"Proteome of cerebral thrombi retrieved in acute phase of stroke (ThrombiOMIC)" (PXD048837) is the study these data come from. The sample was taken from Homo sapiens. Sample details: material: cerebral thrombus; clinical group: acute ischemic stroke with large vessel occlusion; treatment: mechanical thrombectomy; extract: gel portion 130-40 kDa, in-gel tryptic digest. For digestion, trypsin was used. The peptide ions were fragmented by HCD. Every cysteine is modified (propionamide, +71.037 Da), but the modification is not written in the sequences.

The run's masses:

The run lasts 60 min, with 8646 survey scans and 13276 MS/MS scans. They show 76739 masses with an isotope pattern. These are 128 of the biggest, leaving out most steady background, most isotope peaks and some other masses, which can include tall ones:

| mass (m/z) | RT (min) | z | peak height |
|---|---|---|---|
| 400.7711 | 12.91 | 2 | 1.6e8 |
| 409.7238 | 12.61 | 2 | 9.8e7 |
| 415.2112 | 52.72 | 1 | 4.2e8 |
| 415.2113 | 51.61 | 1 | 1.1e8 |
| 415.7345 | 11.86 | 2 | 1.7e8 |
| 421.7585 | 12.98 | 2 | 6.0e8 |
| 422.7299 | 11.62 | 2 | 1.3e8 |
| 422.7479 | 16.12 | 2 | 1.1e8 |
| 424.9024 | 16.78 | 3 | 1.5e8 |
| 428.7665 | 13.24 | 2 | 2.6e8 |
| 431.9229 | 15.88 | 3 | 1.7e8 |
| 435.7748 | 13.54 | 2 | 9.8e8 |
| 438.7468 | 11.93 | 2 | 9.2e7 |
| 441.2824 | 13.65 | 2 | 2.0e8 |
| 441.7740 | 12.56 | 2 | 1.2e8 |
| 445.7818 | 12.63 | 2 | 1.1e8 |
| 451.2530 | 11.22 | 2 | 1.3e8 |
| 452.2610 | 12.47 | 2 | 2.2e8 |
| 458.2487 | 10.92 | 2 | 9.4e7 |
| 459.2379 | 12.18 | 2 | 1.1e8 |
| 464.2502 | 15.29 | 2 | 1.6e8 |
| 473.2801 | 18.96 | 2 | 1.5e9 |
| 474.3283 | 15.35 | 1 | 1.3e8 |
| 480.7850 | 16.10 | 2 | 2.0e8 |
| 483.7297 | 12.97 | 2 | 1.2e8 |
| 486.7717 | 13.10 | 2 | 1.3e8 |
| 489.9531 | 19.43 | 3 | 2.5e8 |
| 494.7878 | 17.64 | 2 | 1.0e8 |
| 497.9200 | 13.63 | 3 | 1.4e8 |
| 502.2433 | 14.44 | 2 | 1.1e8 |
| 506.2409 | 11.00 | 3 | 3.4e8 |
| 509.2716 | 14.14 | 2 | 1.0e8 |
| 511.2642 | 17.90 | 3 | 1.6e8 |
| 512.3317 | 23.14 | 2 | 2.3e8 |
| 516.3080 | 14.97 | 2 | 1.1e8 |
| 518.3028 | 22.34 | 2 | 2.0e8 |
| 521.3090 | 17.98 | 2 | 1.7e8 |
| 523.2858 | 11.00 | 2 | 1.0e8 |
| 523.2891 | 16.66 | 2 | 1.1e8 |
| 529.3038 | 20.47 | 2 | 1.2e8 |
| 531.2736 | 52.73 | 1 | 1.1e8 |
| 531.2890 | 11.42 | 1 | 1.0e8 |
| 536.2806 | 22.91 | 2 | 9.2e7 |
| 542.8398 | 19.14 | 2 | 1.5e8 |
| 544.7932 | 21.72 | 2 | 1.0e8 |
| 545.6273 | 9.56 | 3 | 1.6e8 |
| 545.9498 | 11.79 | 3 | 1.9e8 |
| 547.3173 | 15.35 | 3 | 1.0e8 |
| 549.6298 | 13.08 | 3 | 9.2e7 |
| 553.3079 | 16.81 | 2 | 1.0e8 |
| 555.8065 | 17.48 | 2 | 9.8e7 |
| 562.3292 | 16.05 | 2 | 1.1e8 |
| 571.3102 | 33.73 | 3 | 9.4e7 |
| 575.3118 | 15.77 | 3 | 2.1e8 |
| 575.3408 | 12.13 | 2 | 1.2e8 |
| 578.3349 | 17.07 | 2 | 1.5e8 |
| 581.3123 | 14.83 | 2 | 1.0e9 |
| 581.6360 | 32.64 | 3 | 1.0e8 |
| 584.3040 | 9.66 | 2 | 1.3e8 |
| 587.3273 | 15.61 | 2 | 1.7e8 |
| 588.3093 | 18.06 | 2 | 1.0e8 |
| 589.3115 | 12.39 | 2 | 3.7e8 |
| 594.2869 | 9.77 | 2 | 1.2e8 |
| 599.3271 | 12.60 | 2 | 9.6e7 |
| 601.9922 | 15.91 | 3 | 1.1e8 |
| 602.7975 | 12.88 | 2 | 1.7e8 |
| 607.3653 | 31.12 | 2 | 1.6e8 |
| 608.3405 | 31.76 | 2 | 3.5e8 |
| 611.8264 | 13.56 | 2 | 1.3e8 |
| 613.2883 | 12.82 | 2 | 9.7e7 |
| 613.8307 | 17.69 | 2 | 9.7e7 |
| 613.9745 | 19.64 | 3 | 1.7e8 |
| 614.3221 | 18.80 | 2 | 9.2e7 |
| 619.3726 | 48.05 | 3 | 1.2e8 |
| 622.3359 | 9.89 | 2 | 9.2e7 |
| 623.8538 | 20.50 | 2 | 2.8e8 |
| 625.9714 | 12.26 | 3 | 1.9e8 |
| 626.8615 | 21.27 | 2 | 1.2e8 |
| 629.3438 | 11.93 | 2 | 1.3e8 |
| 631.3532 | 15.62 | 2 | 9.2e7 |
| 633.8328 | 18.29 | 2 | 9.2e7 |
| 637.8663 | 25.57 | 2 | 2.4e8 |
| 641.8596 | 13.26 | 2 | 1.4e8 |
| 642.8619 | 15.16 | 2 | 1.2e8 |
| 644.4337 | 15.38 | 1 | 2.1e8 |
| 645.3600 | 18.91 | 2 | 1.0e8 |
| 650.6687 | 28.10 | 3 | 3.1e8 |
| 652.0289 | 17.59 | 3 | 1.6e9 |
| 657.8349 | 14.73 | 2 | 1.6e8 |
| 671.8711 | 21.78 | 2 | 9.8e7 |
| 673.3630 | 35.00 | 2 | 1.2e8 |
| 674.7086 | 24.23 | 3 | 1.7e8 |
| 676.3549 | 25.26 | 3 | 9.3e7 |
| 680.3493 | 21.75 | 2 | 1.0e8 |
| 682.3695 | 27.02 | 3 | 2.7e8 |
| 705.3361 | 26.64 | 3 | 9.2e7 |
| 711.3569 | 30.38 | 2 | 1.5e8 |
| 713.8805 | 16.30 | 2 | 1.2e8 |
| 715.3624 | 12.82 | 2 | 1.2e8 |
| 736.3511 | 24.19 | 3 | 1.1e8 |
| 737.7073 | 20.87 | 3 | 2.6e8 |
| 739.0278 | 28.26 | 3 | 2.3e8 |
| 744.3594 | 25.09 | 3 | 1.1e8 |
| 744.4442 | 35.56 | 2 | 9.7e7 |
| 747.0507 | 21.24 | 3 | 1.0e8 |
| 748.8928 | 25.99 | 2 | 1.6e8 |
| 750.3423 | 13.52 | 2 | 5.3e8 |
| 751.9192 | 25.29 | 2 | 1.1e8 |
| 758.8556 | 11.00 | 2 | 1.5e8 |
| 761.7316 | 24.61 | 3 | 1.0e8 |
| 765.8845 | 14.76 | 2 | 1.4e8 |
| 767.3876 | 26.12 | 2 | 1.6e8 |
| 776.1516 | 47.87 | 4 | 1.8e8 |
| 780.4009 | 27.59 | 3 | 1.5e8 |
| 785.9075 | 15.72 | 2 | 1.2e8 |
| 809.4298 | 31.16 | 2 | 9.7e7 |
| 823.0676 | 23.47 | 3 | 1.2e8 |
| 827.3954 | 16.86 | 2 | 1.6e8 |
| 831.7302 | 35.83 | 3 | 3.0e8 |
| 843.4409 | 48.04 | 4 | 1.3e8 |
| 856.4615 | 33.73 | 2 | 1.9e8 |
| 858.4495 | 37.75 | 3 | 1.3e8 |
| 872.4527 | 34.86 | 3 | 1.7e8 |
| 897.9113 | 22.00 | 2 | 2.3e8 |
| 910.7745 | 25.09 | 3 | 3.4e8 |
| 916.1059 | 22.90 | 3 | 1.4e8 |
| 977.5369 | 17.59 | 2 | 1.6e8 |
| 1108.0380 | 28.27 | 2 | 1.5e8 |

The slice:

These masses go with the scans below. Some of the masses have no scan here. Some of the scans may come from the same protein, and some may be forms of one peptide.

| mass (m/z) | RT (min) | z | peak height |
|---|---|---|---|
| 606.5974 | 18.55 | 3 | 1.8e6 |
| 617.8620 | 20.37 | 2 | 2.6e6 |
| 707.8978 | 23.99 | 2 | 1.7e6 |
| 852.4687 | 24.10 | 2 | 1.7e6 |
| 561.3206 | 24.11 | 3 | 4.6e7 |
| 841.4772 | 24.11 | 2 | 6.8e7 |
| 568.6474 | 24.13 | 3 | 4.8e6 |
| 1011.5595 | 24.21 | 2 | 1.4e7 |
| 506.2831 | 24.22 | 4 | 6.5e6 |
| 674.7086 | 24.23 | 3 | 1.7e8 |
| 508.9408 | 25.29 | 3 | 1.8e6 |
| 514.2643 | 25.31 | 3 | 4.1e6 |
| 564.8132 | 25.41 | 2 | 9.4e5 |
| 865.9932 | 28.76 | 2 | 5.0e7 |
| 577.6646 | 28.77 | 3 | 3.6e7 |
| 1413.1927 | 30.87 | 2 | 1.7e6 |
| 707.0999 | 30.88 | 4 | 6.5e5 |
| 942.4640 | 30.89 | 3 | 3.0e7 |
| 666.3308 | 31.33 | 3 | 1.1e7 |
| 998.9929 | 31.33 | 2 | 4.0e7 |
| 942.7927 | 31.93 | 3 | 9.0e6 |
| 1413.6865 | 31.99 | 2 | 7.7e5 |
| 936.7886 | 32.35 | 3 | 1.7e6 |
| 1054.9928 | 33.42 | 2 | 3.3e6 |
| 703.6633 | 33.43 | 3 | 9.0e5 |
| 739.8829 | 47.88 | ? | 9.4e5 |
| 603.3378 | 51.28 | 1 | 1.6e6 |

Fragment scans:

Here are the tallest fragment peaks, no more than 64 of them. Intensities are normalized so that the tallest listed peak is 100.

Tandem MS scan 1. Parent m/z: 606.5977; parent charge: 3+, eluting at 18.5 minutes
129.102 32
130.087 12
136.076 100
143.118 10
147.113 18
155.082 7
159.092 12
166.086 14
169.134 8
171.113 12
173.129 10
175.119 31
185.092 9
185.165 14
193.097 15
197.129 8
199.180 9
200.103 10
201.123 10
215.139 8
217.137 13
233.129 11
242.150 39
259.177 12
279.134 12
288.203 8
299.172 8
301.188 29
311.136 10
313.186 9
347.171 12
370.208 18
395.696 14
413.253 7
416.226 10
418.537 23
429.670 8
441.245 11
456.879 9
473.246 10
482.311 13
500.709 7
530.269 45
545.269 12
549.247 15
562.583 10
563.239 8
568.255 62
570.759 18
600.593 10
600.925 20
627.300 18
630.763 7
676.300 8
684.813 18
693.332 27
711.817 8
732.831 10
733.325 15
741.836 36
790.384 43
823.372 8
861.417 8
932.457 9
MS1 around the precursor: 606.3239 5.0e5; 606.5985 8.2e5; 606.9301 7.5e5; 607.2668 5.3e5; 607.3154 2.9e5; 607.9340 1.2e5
Shortlist: unassigned

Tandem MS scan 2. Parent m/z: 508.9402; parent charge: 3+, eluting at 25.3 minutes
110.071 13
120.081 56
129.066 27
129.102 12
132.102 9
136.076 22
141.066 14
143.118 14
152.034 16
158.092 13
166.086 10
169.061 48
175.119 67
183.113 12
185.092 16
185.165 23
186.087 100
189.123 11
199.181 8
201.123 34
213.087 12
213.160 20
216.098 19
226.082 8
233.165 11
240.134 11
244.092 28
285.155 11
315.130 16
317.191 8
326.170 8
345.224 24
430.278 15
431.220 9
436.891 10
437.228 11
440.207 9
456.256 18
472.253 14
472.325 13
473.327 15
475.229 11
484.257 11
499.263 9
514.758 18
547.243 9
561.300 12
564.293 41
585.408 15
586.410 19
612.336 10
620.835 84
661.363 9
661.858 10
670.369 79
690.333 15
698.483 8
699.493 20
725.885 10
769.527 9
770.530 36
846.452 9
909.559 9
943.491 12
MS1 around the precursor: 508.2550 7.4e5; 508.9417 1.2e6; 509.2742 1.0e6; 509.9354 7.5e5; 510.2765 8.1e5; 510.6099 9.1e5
Shortlist: unknown

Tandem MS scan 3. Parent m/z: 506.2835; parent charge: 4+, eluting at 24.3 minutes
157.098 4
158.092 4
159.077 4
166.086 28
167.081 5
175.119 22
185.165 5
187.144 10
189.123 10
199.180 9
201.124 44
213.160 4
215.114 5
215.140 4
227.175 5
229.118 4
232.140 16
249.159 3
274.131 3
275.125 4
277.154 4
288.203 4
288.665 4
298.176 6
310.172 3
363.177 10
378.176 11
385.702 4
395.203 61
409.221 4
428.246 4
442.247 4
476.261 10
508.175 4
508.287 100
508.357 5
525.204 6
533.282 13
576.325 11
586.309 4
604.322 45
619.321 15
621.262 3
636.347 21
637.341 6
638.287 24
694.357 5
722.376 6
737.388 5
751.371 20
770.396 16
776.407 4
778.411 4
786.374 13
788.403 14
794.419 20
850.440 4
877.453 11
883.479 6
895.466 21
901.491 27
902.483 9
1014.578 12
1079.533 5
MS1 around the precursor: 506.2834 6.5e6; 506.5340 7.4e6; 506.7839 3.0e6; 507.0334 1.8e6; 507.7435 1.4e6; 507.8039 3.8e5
Shortlist:
#1 GPHALGAPSLLLTGTQLYGR [0.99]
Source protein: Integrin alpha-IIb (ITGA2B, P08514)
Peaks accounted for:
y1	175.119
y2	232.140
y3	395.203
y4	508.287
y5	636.347
y6	737.388
y7	794.419
y8	895.466
b4	363.177
b5	476.261
b6	533.282
b7	604.322
b9	788.403
b10	901.491
b11	1014.578
y1-NH3	158.092
y2-NH3	215.114
y3-NH3	378.176
y5-NH3	619.321
y7-H2O	776.407
y8-H2O	877.453
b3-H2O	274.131
b7-H2O	586.309
b9-H2O	770.396
b9-H2O 2+	385.702
b10-H2O	883.479
b10-H2O 2+	442.247
a7	576.325
int. TG	159.077
int. LT-CO	187.144
int. LL-CO	199.180
int. SL	201.124
int. LT	215.140
int. LL	227.175
int. LY-CO	249.159
int. LY	277.154
int. PSL	298.176

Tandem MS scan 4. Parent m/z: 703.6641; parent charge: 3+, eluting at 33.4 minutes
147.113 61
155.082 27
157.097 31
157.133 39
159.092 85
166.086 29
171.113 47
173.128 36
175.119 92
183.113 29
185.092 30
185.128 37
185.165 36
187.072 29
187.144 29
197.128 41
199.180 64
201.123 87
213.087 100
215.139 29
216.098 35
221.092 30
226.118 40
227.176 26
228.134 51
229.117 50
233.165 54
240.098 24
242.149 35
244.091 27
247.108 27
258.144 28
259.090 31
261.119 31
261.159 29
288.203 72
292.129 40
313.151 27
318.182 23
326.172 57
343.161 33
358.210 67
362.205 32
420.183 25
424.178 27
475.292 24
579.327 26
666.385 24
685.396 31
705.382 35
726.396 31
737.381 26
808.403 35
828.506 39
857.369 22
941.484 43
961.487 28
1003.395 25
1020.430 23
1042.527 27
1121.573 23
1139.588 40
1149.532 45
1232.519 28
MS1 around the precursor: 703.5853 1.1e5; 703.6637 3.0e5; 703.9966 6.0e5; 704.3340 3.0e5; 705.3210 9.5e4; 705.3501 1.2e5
Shortlist:
#1 GAVDIDDNGYPDLIVGAYGAN [0.90]
Source protein: Integrin alpha-IIb (ITGA2B, P08514)
Peaks accounted for:
y3	261.119
y4	424.178
b3	228.134
b4	343.161
b9	857.369
b10	1020.430
b12	1232.519
y2-NH3	187.072
y3-NH3	244.091
b10-NH3	1003.395

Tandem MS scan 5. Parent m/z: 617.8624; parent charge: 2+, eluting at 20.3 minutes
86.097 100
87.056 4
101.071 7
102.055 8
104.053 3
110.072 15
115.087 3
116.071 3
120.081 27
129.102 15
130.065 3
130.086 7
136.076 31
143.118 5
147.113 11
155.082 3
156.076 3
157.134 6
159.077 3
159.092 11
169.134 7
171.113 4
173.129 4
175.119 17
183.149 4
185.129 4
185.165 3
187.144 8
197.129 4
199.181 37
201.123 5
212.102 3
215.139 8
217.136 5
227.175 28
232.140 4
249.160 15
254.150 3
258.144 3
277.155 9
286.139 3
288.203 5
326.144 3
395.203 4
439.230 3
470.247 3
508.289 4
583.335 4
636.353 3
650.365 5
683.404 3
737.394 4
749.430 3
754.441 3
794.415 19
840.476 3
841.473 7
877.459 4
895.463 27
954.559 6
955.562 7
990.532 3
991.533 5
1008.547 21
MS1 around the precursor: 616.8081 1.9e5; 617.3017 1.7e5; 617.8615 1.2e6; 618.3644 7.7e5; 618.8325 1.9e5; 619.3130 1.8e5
Against scan 3, the neutral mass is about 787.39 Da lighter. The peaks in common include that scan's y1, y2, y3, y4, y5, y6, y7 and y8.
Shortlist:
#1 LLLTGTQLYGR [0.99]
Source protein: Integrin alpha-IIb (ITGA2B, P08514)
Peaks accounted for:
y1	175.119
y2	232.140
y3	395.203
y4	508.289
y5	636.353
y6	737.394
y7	794.415
y8	895.463
y9	1008.547
b2	227.175
y8-H2O	877.459
y8-H2O 2+	439.230
y9-H2O	990.532
a2	199.181
int. TG	159.077
int. LT-CO	187.144
int. LT-H2O	197.129
int. LT	215.139
int. LY-CO	249.160
int. LY	277.155
immonium L/I	86.097
immonium Q	101.071
immonium Y	136.076

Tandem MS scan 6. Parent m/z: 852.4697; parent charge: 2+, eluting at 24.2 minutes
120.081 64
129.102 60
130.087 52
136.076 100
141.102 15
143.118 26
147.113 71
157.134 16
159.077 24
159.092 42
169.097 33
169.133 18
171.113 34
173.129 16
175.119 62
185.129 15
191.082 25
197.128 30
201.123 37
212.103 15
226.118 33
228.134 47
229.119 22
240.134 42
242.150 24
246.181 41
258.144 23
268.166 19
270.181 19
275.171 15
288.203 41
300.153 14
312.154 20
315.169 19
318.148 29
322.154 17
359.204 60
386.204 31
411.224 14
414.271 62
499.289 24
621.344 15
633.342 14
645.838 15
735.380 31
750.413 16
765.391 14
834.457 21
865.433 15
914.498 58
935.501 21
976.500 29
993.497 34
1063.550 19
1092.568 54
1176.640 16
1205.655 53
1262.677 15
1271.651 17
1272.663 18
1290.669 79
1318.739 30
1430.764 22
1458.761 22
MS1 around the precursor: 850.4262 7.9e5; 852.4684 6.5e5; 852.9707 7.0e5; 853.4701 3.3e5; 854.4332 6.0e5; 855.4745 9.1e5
Shortlist:
#1 ASVQLLVQDSLNPAVK plus a sodium ion in place of a proton (+21.982 Da), site not determined [0.90]
Source protein: Integrin alpha-IIb (ITGA2B, P08514)
Peaks accounted for:
y1	147.113
y2	246.181
y4	414.271
y8	865.433
y9	993.497
y10	1092.568
y11	1205.655
y12	1318.739
b2	159.077
b3	258.144
b4	386.204
b5	499.289
b9	976.500
b10	1063.550
b11	1176.640
b12	1290.669
b14	1458.761
y1-H2O	129.102
y1-NH3	130.087
b3-H2O	240.134
b12-H2O	1272.663
a12	1262.677
a14	1430.764
int. PAV	268.166
int. SVQ	315.169

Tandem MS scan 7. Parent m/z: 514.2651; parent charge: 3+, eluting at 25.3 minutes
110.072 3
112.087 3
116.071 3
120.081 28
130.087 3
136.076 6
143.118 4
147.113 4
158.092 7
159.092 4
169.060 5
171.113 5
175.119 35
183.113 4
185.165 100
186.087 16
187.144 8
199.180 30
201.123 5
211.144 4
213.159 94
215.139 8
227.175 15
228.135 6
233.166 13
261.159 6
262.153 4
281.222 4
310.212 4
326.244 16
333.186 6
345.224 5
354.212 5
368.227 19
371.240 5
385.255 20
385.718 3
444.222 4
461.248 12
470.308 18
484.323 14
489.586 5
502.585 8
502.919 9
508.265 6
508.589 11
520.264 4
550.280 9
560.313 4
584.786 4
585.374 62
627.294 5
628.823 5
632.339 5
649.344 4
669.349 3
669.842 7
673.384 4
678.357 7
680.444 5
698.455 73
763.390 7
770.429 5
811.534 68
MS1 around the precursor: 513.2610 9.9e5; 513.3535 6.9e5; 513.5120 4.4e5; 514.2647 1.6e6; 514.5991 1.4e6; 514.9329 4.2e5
Shortlist: no confident match

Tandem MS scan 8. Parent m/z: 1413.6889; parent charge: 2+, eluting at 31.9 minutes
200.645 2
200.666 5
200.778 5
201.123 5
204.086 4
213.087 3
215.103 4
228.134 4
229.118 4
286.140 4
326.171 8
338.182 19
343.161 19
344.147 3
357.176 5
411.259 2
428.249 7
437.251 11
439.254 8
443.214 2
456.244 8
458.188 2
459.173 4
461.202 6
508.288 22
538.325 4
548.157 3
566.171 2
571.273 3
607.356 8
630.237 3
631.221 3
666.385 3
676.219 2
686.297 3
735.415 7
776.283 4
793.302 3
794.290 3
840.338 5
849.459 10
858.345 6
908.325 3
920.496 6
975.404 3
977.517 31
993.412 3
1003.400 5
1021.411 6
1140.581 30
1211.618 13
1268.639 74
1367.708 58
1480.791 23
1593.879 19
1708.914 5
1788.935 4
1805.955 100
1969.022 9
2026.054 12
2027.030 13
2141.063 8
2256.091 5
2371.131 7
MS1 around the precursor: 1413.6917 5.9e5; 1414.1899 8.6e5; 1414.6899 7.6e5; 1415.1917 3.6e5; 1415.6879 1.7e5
Shortlist:
#1 GAVDIDDN(deam)GYPDLIVGAYGANQVAVYR [0.90]
Source protein: Integrin alpha-IIb (ITGA2B, P08514)
Peaks accounted for:
y2	338.182
y3	437.251
y4	508.288
y5	607.356
y6	735.415
y7	849.459
y8	920.496
y9	977.517
y10	1140.581
y11	1211.618
y12	1268.639
y13	1367.708
y14	1480.791
y15	1593.879
y16	1708.914
y17	1805.955
y18	1969.022
y19	2026.054
y20	2141.063
y21	2256.091
y22	2371.131
b3	228.134
b4	343.161
b5	456.244
b6	571.273
b7	686.297
b9	858.345
b10	1021.411
y17-NH3	1788.935
b9-H2O	840.338
b10-H2O	1003.400
a5	428.249
a10	993.412
int. DI-CO	201.123
int. PD	213.087
int. VD	215.103
int. DI	229.118
int. AVD	286.140
int. PDL	326.171
int. DID	344.147
int. PDLI	439.254
int. VDID	443.214
int. DIDD	459.173
int. PDLIV	538.325

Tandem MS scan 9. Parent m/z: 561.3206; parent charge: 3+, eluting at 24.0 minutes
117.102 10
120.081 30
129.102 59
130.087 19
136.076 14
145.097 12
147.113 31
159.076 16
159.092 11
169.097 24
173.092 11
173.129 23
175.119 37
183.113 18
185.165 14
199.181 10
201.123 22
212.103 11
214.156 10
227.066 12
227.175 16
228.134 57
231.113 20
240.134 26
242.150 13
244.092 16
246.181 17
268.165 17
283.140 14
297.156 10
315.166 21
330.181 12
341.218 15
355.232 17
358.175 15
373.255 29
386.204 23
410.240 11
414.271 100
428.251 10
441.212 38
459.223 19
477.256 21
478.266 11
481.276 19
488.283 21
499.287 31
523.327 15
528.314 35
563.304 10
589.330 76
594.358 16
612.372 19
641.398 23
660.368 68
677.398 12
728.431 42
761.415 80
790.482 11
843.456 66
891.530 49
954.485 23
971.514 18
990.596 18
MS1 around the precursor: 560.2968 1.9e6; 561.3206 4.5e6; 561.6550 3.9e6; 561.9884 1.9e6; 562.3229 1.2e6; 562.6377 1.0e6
Relative to scan 6, this peptide measures about 21.98 Da lighter. The peaks in common include that scan's b2, b4, b5, y1, y2 and y4. Moved by the same mass: scan 6's y8 to 843.456, y9 to 971.514.
Shortlist:
#1 ASVQLLVQDSLNPAVK [0.99]
Source protein: Integrin alpha-IIb (ITGA2B, P08514)
Peaks accounted for:
y1	147.113
y2	246.181
y4	414.271
y5	528.314
y6	641.398
y7	728.431
y8	843.456
y9	971.514
b2	159.076
b4	386.204
b5	499.287
b6	612.372
y1-H2O	129.102
y1-NH3	130.087
y9-NH3	954.485
y9-H2O 2+	477.256
b3-H2O	240.134
b5-H2O	481.276
b6-H2O	594.358
int. PAV	268.165
int. NPA	283.140
int. SVQ-H2O	297.156
int. SVQ	315.166
int. VQL	341.218
int. QLL	355.232
int. SVQL	428.251

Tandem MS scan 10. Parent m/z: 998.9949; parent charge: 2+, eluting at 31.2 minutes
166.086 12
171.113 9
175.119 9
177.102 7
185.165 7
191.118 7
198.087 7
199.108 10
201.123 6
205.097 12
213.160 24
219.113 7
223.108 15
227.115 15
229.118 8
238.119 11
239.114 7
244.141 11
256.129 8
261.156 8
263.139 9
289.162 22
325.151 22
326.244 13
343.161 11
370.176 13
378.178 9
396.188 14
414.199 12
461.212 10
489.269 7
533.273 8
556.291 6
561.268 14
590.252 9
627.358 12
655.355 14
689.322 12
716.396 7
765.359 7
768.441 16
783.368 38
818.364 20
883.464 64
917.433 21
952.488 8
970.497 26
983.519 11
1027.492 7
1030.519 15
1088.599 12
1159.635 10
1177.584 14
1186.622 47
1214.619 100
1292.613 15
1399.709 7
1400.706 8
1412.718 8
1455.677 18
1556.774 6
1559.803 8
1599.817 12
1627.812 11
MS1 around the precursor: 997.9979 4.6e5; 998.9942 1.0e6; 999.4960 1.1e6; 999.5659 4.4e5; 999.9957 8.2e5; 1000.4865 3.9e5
Shortlist:
#1 SRPSQVLDSPFPTGSAFGF [0.99]
Source protein: Integrin alpha-IIb (ITGA2B, P08514)
Peaks accounted for:
y1	166.086
y2	223.108
y3	370.176
y8	783.368
y10	1027.492
b2	244.141
b5	556.291
b6	655.355
b7	768.441
b8	883.464
b9	970.497
b11	1214.619
b13	1412.718
b15	1556.774
b16	1627.812
y2-H2O	205.097
y8-H2O	765.359
b2-NH3	227.115
b9-H2O	952.488
a6	627.358
a11	1186.622
a16	1599.817
int. PT-CO	171.113
int. VL-CO	185.165
int. AF-CO	191.118
int. PT	199.108
int. LD-CO	201.123
int. VL	213.160
int. AF	219.113
int. LD	229.118
int. PTG-H2O	238.119
int. PTG	256.129
int. PTGS	343.161
int. PTGSA	414.199
int. PTGSAF	561.268

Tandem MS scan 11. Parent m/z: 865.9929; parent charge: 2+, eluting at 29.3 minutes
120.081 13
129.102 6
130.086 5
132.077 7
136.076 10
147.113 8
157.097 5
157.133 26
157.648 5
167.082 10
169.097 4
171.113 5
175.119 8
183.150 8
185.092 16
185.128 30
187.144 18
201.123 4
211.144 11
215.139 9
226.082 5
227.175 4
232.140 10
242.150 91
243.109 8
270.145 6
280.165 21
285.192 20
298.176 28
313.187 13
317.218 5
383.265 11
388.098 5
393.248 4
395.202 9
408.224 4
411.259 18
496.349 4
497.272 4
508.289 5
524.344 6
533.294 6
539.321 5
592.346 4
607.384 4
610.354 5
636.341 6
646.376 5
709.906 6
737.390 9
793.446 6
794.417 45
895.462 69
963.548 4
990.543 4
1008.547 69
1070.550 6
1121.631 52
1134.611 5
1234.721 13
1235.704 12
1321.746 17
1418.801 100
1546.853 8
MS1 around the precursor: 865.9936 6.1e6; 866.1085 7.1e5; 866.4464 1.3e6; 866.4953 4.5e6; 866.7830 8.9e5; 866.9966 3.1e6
Against scan 3, the neutral mass is about 291.13 Da lighter. Shared peaks include scan 3's y1, y2, y3, y4, y5, y6, y7 and y8. Moved by the same mass: scan 3's b5 to 185.128 (b2 here), b6 to 242.150 (b3 here), b7 to 313.187 (b4 here), b9 to 497.272 (b6 here), b10 to 610.354 (b7 here).
Shortlist:
#1 ALGAPSLLLTGTQLYGR [0.99]
Source protein: Integrin alpha-IIb (ITGA2B, P08514)
Peaks accounted for:
y1	175.119
y2	232.140
y3	395.202
y4	508.289
y5	636.341
y6	737.390
y7	794.417
y8	895.462
y9	1008.547
y10	1121.631
y11	1234.721
y12	1321.746
y13	1418.801
y13 2+	709.906
y15	1546.853
b2	185.128
b3	242.150
b4	313.187
b6	497.272
b7	610.354
y9-H2O	990.543
b7-H2O	592.346
a2	157.133
a4	285.192
int. PS-CO	157.097
int. PS-H2O	167.082
int. AP	169.097
int. LG	171.113
int. PS	185.092
int. LT-CO	187.144
int. SL	201.123
int. LT	215.139
int. LL	227.175
int. PSL-H2O	280.165
int. PSL	298.176
int. PSLL	411.259
int. PSLLL	524.344
immonium Y	136.076

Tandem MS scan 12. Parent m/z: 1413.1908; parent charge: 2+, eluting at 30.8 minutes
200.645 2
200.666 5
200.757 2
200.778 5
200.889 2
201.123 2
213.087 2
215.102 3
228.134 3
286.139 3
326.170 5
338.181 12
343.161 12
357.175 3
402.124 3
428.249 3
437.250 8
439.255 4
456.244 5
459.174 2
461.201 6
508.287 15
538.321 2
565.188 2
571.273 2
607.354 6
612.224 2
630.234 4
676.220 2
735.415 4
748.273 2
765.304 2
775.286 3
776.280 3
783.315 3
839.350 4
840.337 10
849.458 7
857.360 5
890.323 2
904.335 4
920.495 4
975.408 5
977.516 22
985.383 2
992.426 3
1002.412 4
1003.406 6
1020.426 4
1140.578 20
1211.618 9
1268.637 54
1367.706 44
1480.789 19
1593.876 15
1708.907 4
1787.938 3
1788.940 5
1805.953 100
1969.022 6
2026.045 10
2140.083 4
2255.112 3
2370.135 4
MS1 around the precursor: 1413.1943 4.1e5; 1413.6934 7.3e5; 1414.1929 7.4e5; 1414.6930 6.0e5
Compared with scan 8, this peptide measures about 1.00 Da lighter. The peaks in common include that scan's y12, y13, y14, y15, y16, y17, y18 and y19. Moved by the same mass: that scan's b9 to 857.360, b10 to 1020.426, y20 to 2140.083, y21 to 2255.112, y22 to 2370.135.
Shortlist:
#1 GAVDIDDNGYPDLIVGAYGANQVAVYR [0.99]
Source protein: Integrin alpha-IIb (ITGA2B, P08514)
Peaks accounted for:
y2	338.181
y3	437.250
y4	508.287
y5	607.354
y6	735.415
y7	849.458
y8	920.495
y9	977.516
y10	1140.578
y11	1211.618
y12	1268.637
y13	1367.706
y14	1480.789
y15	1593.876
y16	1708.907
y17	1805.953
y18	1969.022
y19	2026.045
y20	2140.083
y21	2255.112
y22	2370.135
b3	228.134
b4	343.161
b5	456.244
b6	571.273
b9	857.360
b10	1020.426
y17-H2O	1787.938
y17-NH3	1788.940
b8-NH3	783.315
b9-H2O	839.350
b9-NH3	840.337
b10-H2O	1002.412
b10-NH3	1003.406
a5	428.249
a10	992.426
int. PD	213.087
int. VD	215.102
int. AVD	286.139
int. PDL	326.170
int. DDNG	402.124
int. PDLI	439.255
int. DIDD	459.174
int. PDLIV	538.321

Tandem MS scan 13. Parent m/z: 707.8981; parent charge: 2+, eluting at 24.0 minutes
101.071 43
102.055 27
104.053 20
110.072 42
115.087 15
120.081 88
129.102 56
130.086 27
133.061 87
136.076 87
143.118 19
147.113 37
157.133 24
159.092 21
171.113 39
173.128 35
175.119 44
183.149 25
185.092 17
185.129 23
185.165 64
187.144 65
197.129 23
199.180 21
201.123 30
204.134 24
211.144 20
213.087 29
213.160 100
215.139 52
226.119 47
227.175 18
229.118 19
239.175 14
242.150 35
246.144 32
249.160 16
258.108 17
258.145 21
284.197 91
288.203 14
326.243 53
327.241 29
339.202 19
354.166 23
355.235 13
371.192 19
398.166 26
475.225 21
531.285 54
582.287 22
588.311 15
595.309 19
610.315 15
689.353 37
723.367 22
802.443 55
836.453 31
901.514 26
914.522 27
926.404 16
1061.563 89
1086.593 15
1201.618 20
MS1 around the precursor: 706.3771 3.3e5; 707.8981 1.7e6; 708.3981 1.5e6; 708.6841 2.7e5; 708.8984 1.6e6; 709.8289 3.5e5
Shortlist:
#1 VLLLGSQQAGTTLN [0.60]
#2 something unlisted [0.40]
Source protein: Integrin alpha-IIb (ITGA2B, P08514), if the peptide is right
Peaks accounted for:
y1	133.061
y2	246.144
b2	213.160
b3	326.243
y2-NH3	229.118
a2	185.165
immonium Q	101.071

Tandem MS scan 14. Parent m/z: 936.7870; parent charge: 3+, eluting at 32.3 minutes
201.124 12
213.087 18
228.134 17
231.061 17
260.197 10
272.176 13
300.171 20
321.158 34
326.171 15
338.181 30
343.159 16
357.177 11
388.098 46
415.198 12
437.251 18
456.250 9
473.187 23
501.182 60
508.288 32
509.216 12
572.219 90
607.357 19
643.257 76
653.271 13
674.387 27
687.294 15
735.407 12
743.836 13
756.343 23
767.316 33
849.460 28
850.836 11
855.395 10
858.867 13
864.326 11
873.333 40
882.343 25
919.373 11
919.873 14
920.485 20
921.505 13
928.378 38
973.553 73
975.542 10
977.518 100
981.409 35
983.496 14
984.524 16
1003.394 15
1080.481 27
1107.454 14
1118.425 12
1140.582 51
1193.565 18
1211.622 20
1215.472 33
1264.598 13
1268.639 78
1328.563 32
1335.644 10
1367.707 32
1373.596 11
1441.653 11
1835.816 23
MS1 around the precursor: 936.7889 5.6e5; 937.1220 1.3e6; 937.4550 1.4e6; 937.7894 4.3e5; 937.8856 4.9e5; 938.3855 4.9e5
Compared with scan 12, this peptide measures about 17.03 Da lighter. The peaks in common include that scan's y6, y7, y8, y9, y10, y11, y12 and y13. Moved by the same mass: that scan's b10 to 1003.394.
Shortlist:
#1 GAVDIDDN(-nh3)GYPDLIVGAYGANQVAVYR [0.70]
#2 something unlisted [0.30]
Source protein: Integrin alpha-IIb (ITGA2B, P08514), if the peptide is right
Peaks accounted for:
y2	338.181
y3	437.251
y4	508.288
y5	607.357
y6	735.407
y7	849.460
y8	920.485
y9	977.518
y10	1140.582
y11	1211.622
y12	1268.639
y13	1367.707
b3	228.134
b4	343.159
b5	456.250
b10	1003.394
b12	1215.472
b13	1328.563
b14	1441.653
y2-NH3	321.158
int. PDL	326.171

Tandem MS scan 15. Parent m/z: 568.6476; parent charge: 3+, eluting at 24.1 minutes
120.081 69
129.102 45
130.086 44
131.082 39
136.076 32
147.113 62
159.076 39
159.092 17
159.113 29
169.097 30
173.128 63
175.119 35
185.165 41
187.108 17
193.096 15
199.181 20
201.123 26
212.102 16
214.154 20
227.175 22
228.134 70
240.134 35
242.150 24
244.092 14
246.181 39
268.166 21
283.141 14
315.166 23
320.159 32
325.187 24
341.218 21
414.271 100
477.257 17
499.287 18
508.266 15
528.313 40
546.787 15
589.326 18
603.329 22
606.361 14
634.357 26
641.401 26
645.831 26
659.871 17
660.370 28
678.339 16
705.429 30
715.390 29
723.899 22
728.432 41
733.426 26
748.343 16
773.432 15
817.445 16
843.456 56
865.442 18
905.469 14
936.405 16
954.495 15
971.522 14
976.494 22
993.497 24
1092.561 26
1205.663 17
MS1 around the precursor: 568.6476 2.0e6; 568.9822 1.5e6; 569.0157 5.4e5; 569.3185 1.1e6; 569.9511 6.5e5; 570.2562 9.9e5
The same neutral mass as scan 6, at another charge and at about the same time. Recurring here: scan 6's b2, b5, y1, y2, y4, y8, y9 and y10.
Shortlist:
#1 ASVQLLVQDSLNPAVK with a sodium ion in place of a proton (+21.982 Da); the site is not settled [0.90]
Source protein: Integrin alpha-IIb (ITGA2B, P08514)
Peaks accounted for:
y1	147.113
y2	246.181
y3 2+	159.113
y4	414.271
y5	528.313
y6	641.401
y7	728.432
y8	865.442
y9	993.497
y10	1092.561
y10 2+	546.787
y11 2+	603.329
y12 2+	659.871
y13 2+	723.899
y14 2+	773.432
b2	159.076
b5	499.287
y1-H2O	129.102
y1-NH3	130.086
y13-NH3 2+	715.390
b3-H2O	240.134
a2	131.082
int. PA	169.097
int. SL-CO	173.128
int. SV	187.108
int. LL-CO	199.181
int. SL	201.123
int. NP	212.102
int. QL-CO	214.154
int. LL	227.175
int. VQ	228.134
int. QL	242.150
int. PAV	268.166
int. NPA	283.141
int. SVQ	315.166
int. LNP	325.187
int. VQL	341.218
y12 2+ iso1	660.370

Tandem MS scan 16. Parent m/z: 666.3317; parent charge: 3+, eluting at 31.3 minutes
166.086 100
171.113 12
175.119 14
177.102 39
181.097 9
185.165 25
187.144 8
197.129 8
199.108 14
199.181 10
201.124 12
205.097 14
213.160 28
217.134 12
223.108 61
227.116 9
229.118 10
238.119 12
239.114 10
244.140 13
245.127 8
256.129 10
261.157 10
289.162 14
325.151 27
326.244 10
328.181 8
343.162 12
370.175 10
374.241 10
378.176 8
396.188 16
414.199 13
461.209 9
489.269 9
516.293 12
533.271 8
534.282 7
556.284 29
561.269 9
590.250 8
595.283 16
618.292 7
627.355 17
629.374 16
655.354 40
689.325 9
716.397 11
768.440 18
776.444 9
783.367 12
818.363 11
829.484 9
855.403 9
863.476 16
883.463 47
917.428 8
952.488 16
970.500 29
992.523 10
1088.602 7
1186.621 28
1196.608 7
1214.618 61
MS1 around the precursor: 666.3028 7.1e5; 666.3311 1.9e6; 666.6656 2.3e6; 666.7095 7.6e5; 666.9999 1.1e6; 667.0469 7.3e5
The same neutral mass as scan 10, in a different charge state and at about the same time. Recurring here: scan 10's b7, b8, b9, b11, y1, y2, y3 and y8.
Shortlist:
#1 SRPSQVLDSPFPTGSAFGF [0.99]
Source protein: Integrin alpha-IIb (ITGA2B, P08514)
Peaks accounted for:
y1	166.086
y2	223.108
y3	370.175
y8	783.367
b2	244.140
b5	556.284
b6	655.354
b6 2+	328.181
b7	768.440
b8	883.463
b9	970.500
b10 2+	534.282
b11	1214.618
y2-H2O	205.097
b2-NH3	227.116
b9-H2O	952.488
b11-H2O	1196.608
a6	627.355
a11	1186.621
int. PT-CO	171.113
int. PT-H2O	181.097
int. VL-CO	185.165
int. PT	199.108
int. LD-CO	201.124
int. VL	213.160
int. PF-CO	217.134
int. LD	229.118
int. PTG-H2O	238.119
int. PF	245.127
int. PTG	256.129
int. PTGS	343.162
int. PTGSA	414.199
int. PTGSAF	561.269

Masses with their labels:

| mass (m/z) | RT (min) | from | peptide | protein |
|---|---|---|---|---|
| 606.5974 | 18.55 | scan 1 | unknown | - |
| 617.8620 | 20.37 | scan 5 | LLLTGTQLYGR | ITGA2B |
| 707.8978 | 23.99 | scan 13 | VLLLGSQQAGTTLN (uncertain) | ITGA2B, if the peptide is right |
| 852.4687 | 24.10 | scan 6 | ASVQLLVQDSLNPAVK and a sodium ion in place of a proton (+21.982 Da), position not fixed by the fragments | ITGA2B |
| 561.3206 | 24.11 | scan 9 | ASVQLLVQDSLNPAVK | ITGA2B |
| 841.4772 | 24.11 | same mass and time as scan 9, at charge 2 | ASVQLLVQDSLNPAVK | ITGA2B |
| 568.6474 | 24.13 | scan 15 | ASVQLLVQDSLNPAVK + a sodium ion in place of a proton (+21.982 Da) (site open) | ITGA2B |
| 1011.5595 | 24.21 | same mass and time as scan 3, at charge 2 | GPHALGAPSLLLTGTQLYGR | ITGA2B |
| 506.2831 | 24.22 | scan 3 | GPHALGAPSLLLTGTQLYGR | ITGA2B |
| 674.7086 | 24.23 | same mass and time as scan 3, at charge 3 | GPHALGAPSLLLTGTQLYGR | ITGA2B |
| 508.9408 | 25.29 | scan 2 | unknown | - |
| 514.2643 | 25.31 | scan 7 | unknown | - |
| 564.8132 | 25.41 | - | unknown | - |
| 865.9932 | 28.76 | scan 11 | ALGAPSLLLTGTQLYGR | ITGA2B |
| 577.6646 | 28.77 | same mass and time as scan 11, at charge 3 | ALGAPSLLLTGTQLYGR | ITGA2B |
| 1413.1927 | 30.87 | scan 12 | GAVDIDDNGYPDLIVGAYGANQVAVYR | ITGA2B |
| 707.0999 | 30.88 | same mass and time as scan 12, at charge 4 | GAVDIDDNGYPDLIVGAYGANQVAVYR | ITGA2B |
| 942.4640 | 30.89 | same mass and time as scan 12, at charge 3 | GAVDIDDNGYPDLIVGAYGANQVAVYR | ITGA2B |
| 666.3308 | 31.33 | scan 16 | SRPSQVLDSPFPTGSAFGF | ITGA2B |
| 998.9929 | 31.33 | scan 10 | SRPSQVLDSPFPTGSAFGF | ITGA2B |
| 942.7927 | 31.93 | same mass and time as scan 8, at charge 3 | GAVDIDDN(deam)GYPDLIVGAYGANQVAVYR | ITGA2B |
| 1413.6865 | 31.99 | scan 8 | GAVDIDDN(deam)GYPDLIVGAYGANQVAVYR | ITGA2B |
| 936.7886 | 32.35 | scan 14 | GAVDIDDN(-nh3)GYPDLIVGAYGANQVAVYR (uncertain) | ITGA2B, if the peptide is right |
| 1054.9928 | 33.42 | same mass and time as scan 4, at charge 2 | GAVDIDDNGYPDLIVGAYGAN | ITGA2B |
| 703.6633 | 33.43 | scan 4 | GAVDIDDNGYPDLIVGAYGAN | ITGA2B |
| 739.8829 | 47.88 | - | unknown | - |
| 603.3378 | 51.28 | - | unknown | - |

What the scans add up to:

- Scans 3, 4, 5, 6, 8, 9, 10, 11, 12, 15 and 16: 7 peptides of Integrin alpha-IIb (ITGA2B, P08514). These scans cover residues 367-386, 432-450, 454-480 and 487-502 of its 1039 residues. Scans 13 and 14 may belong here too.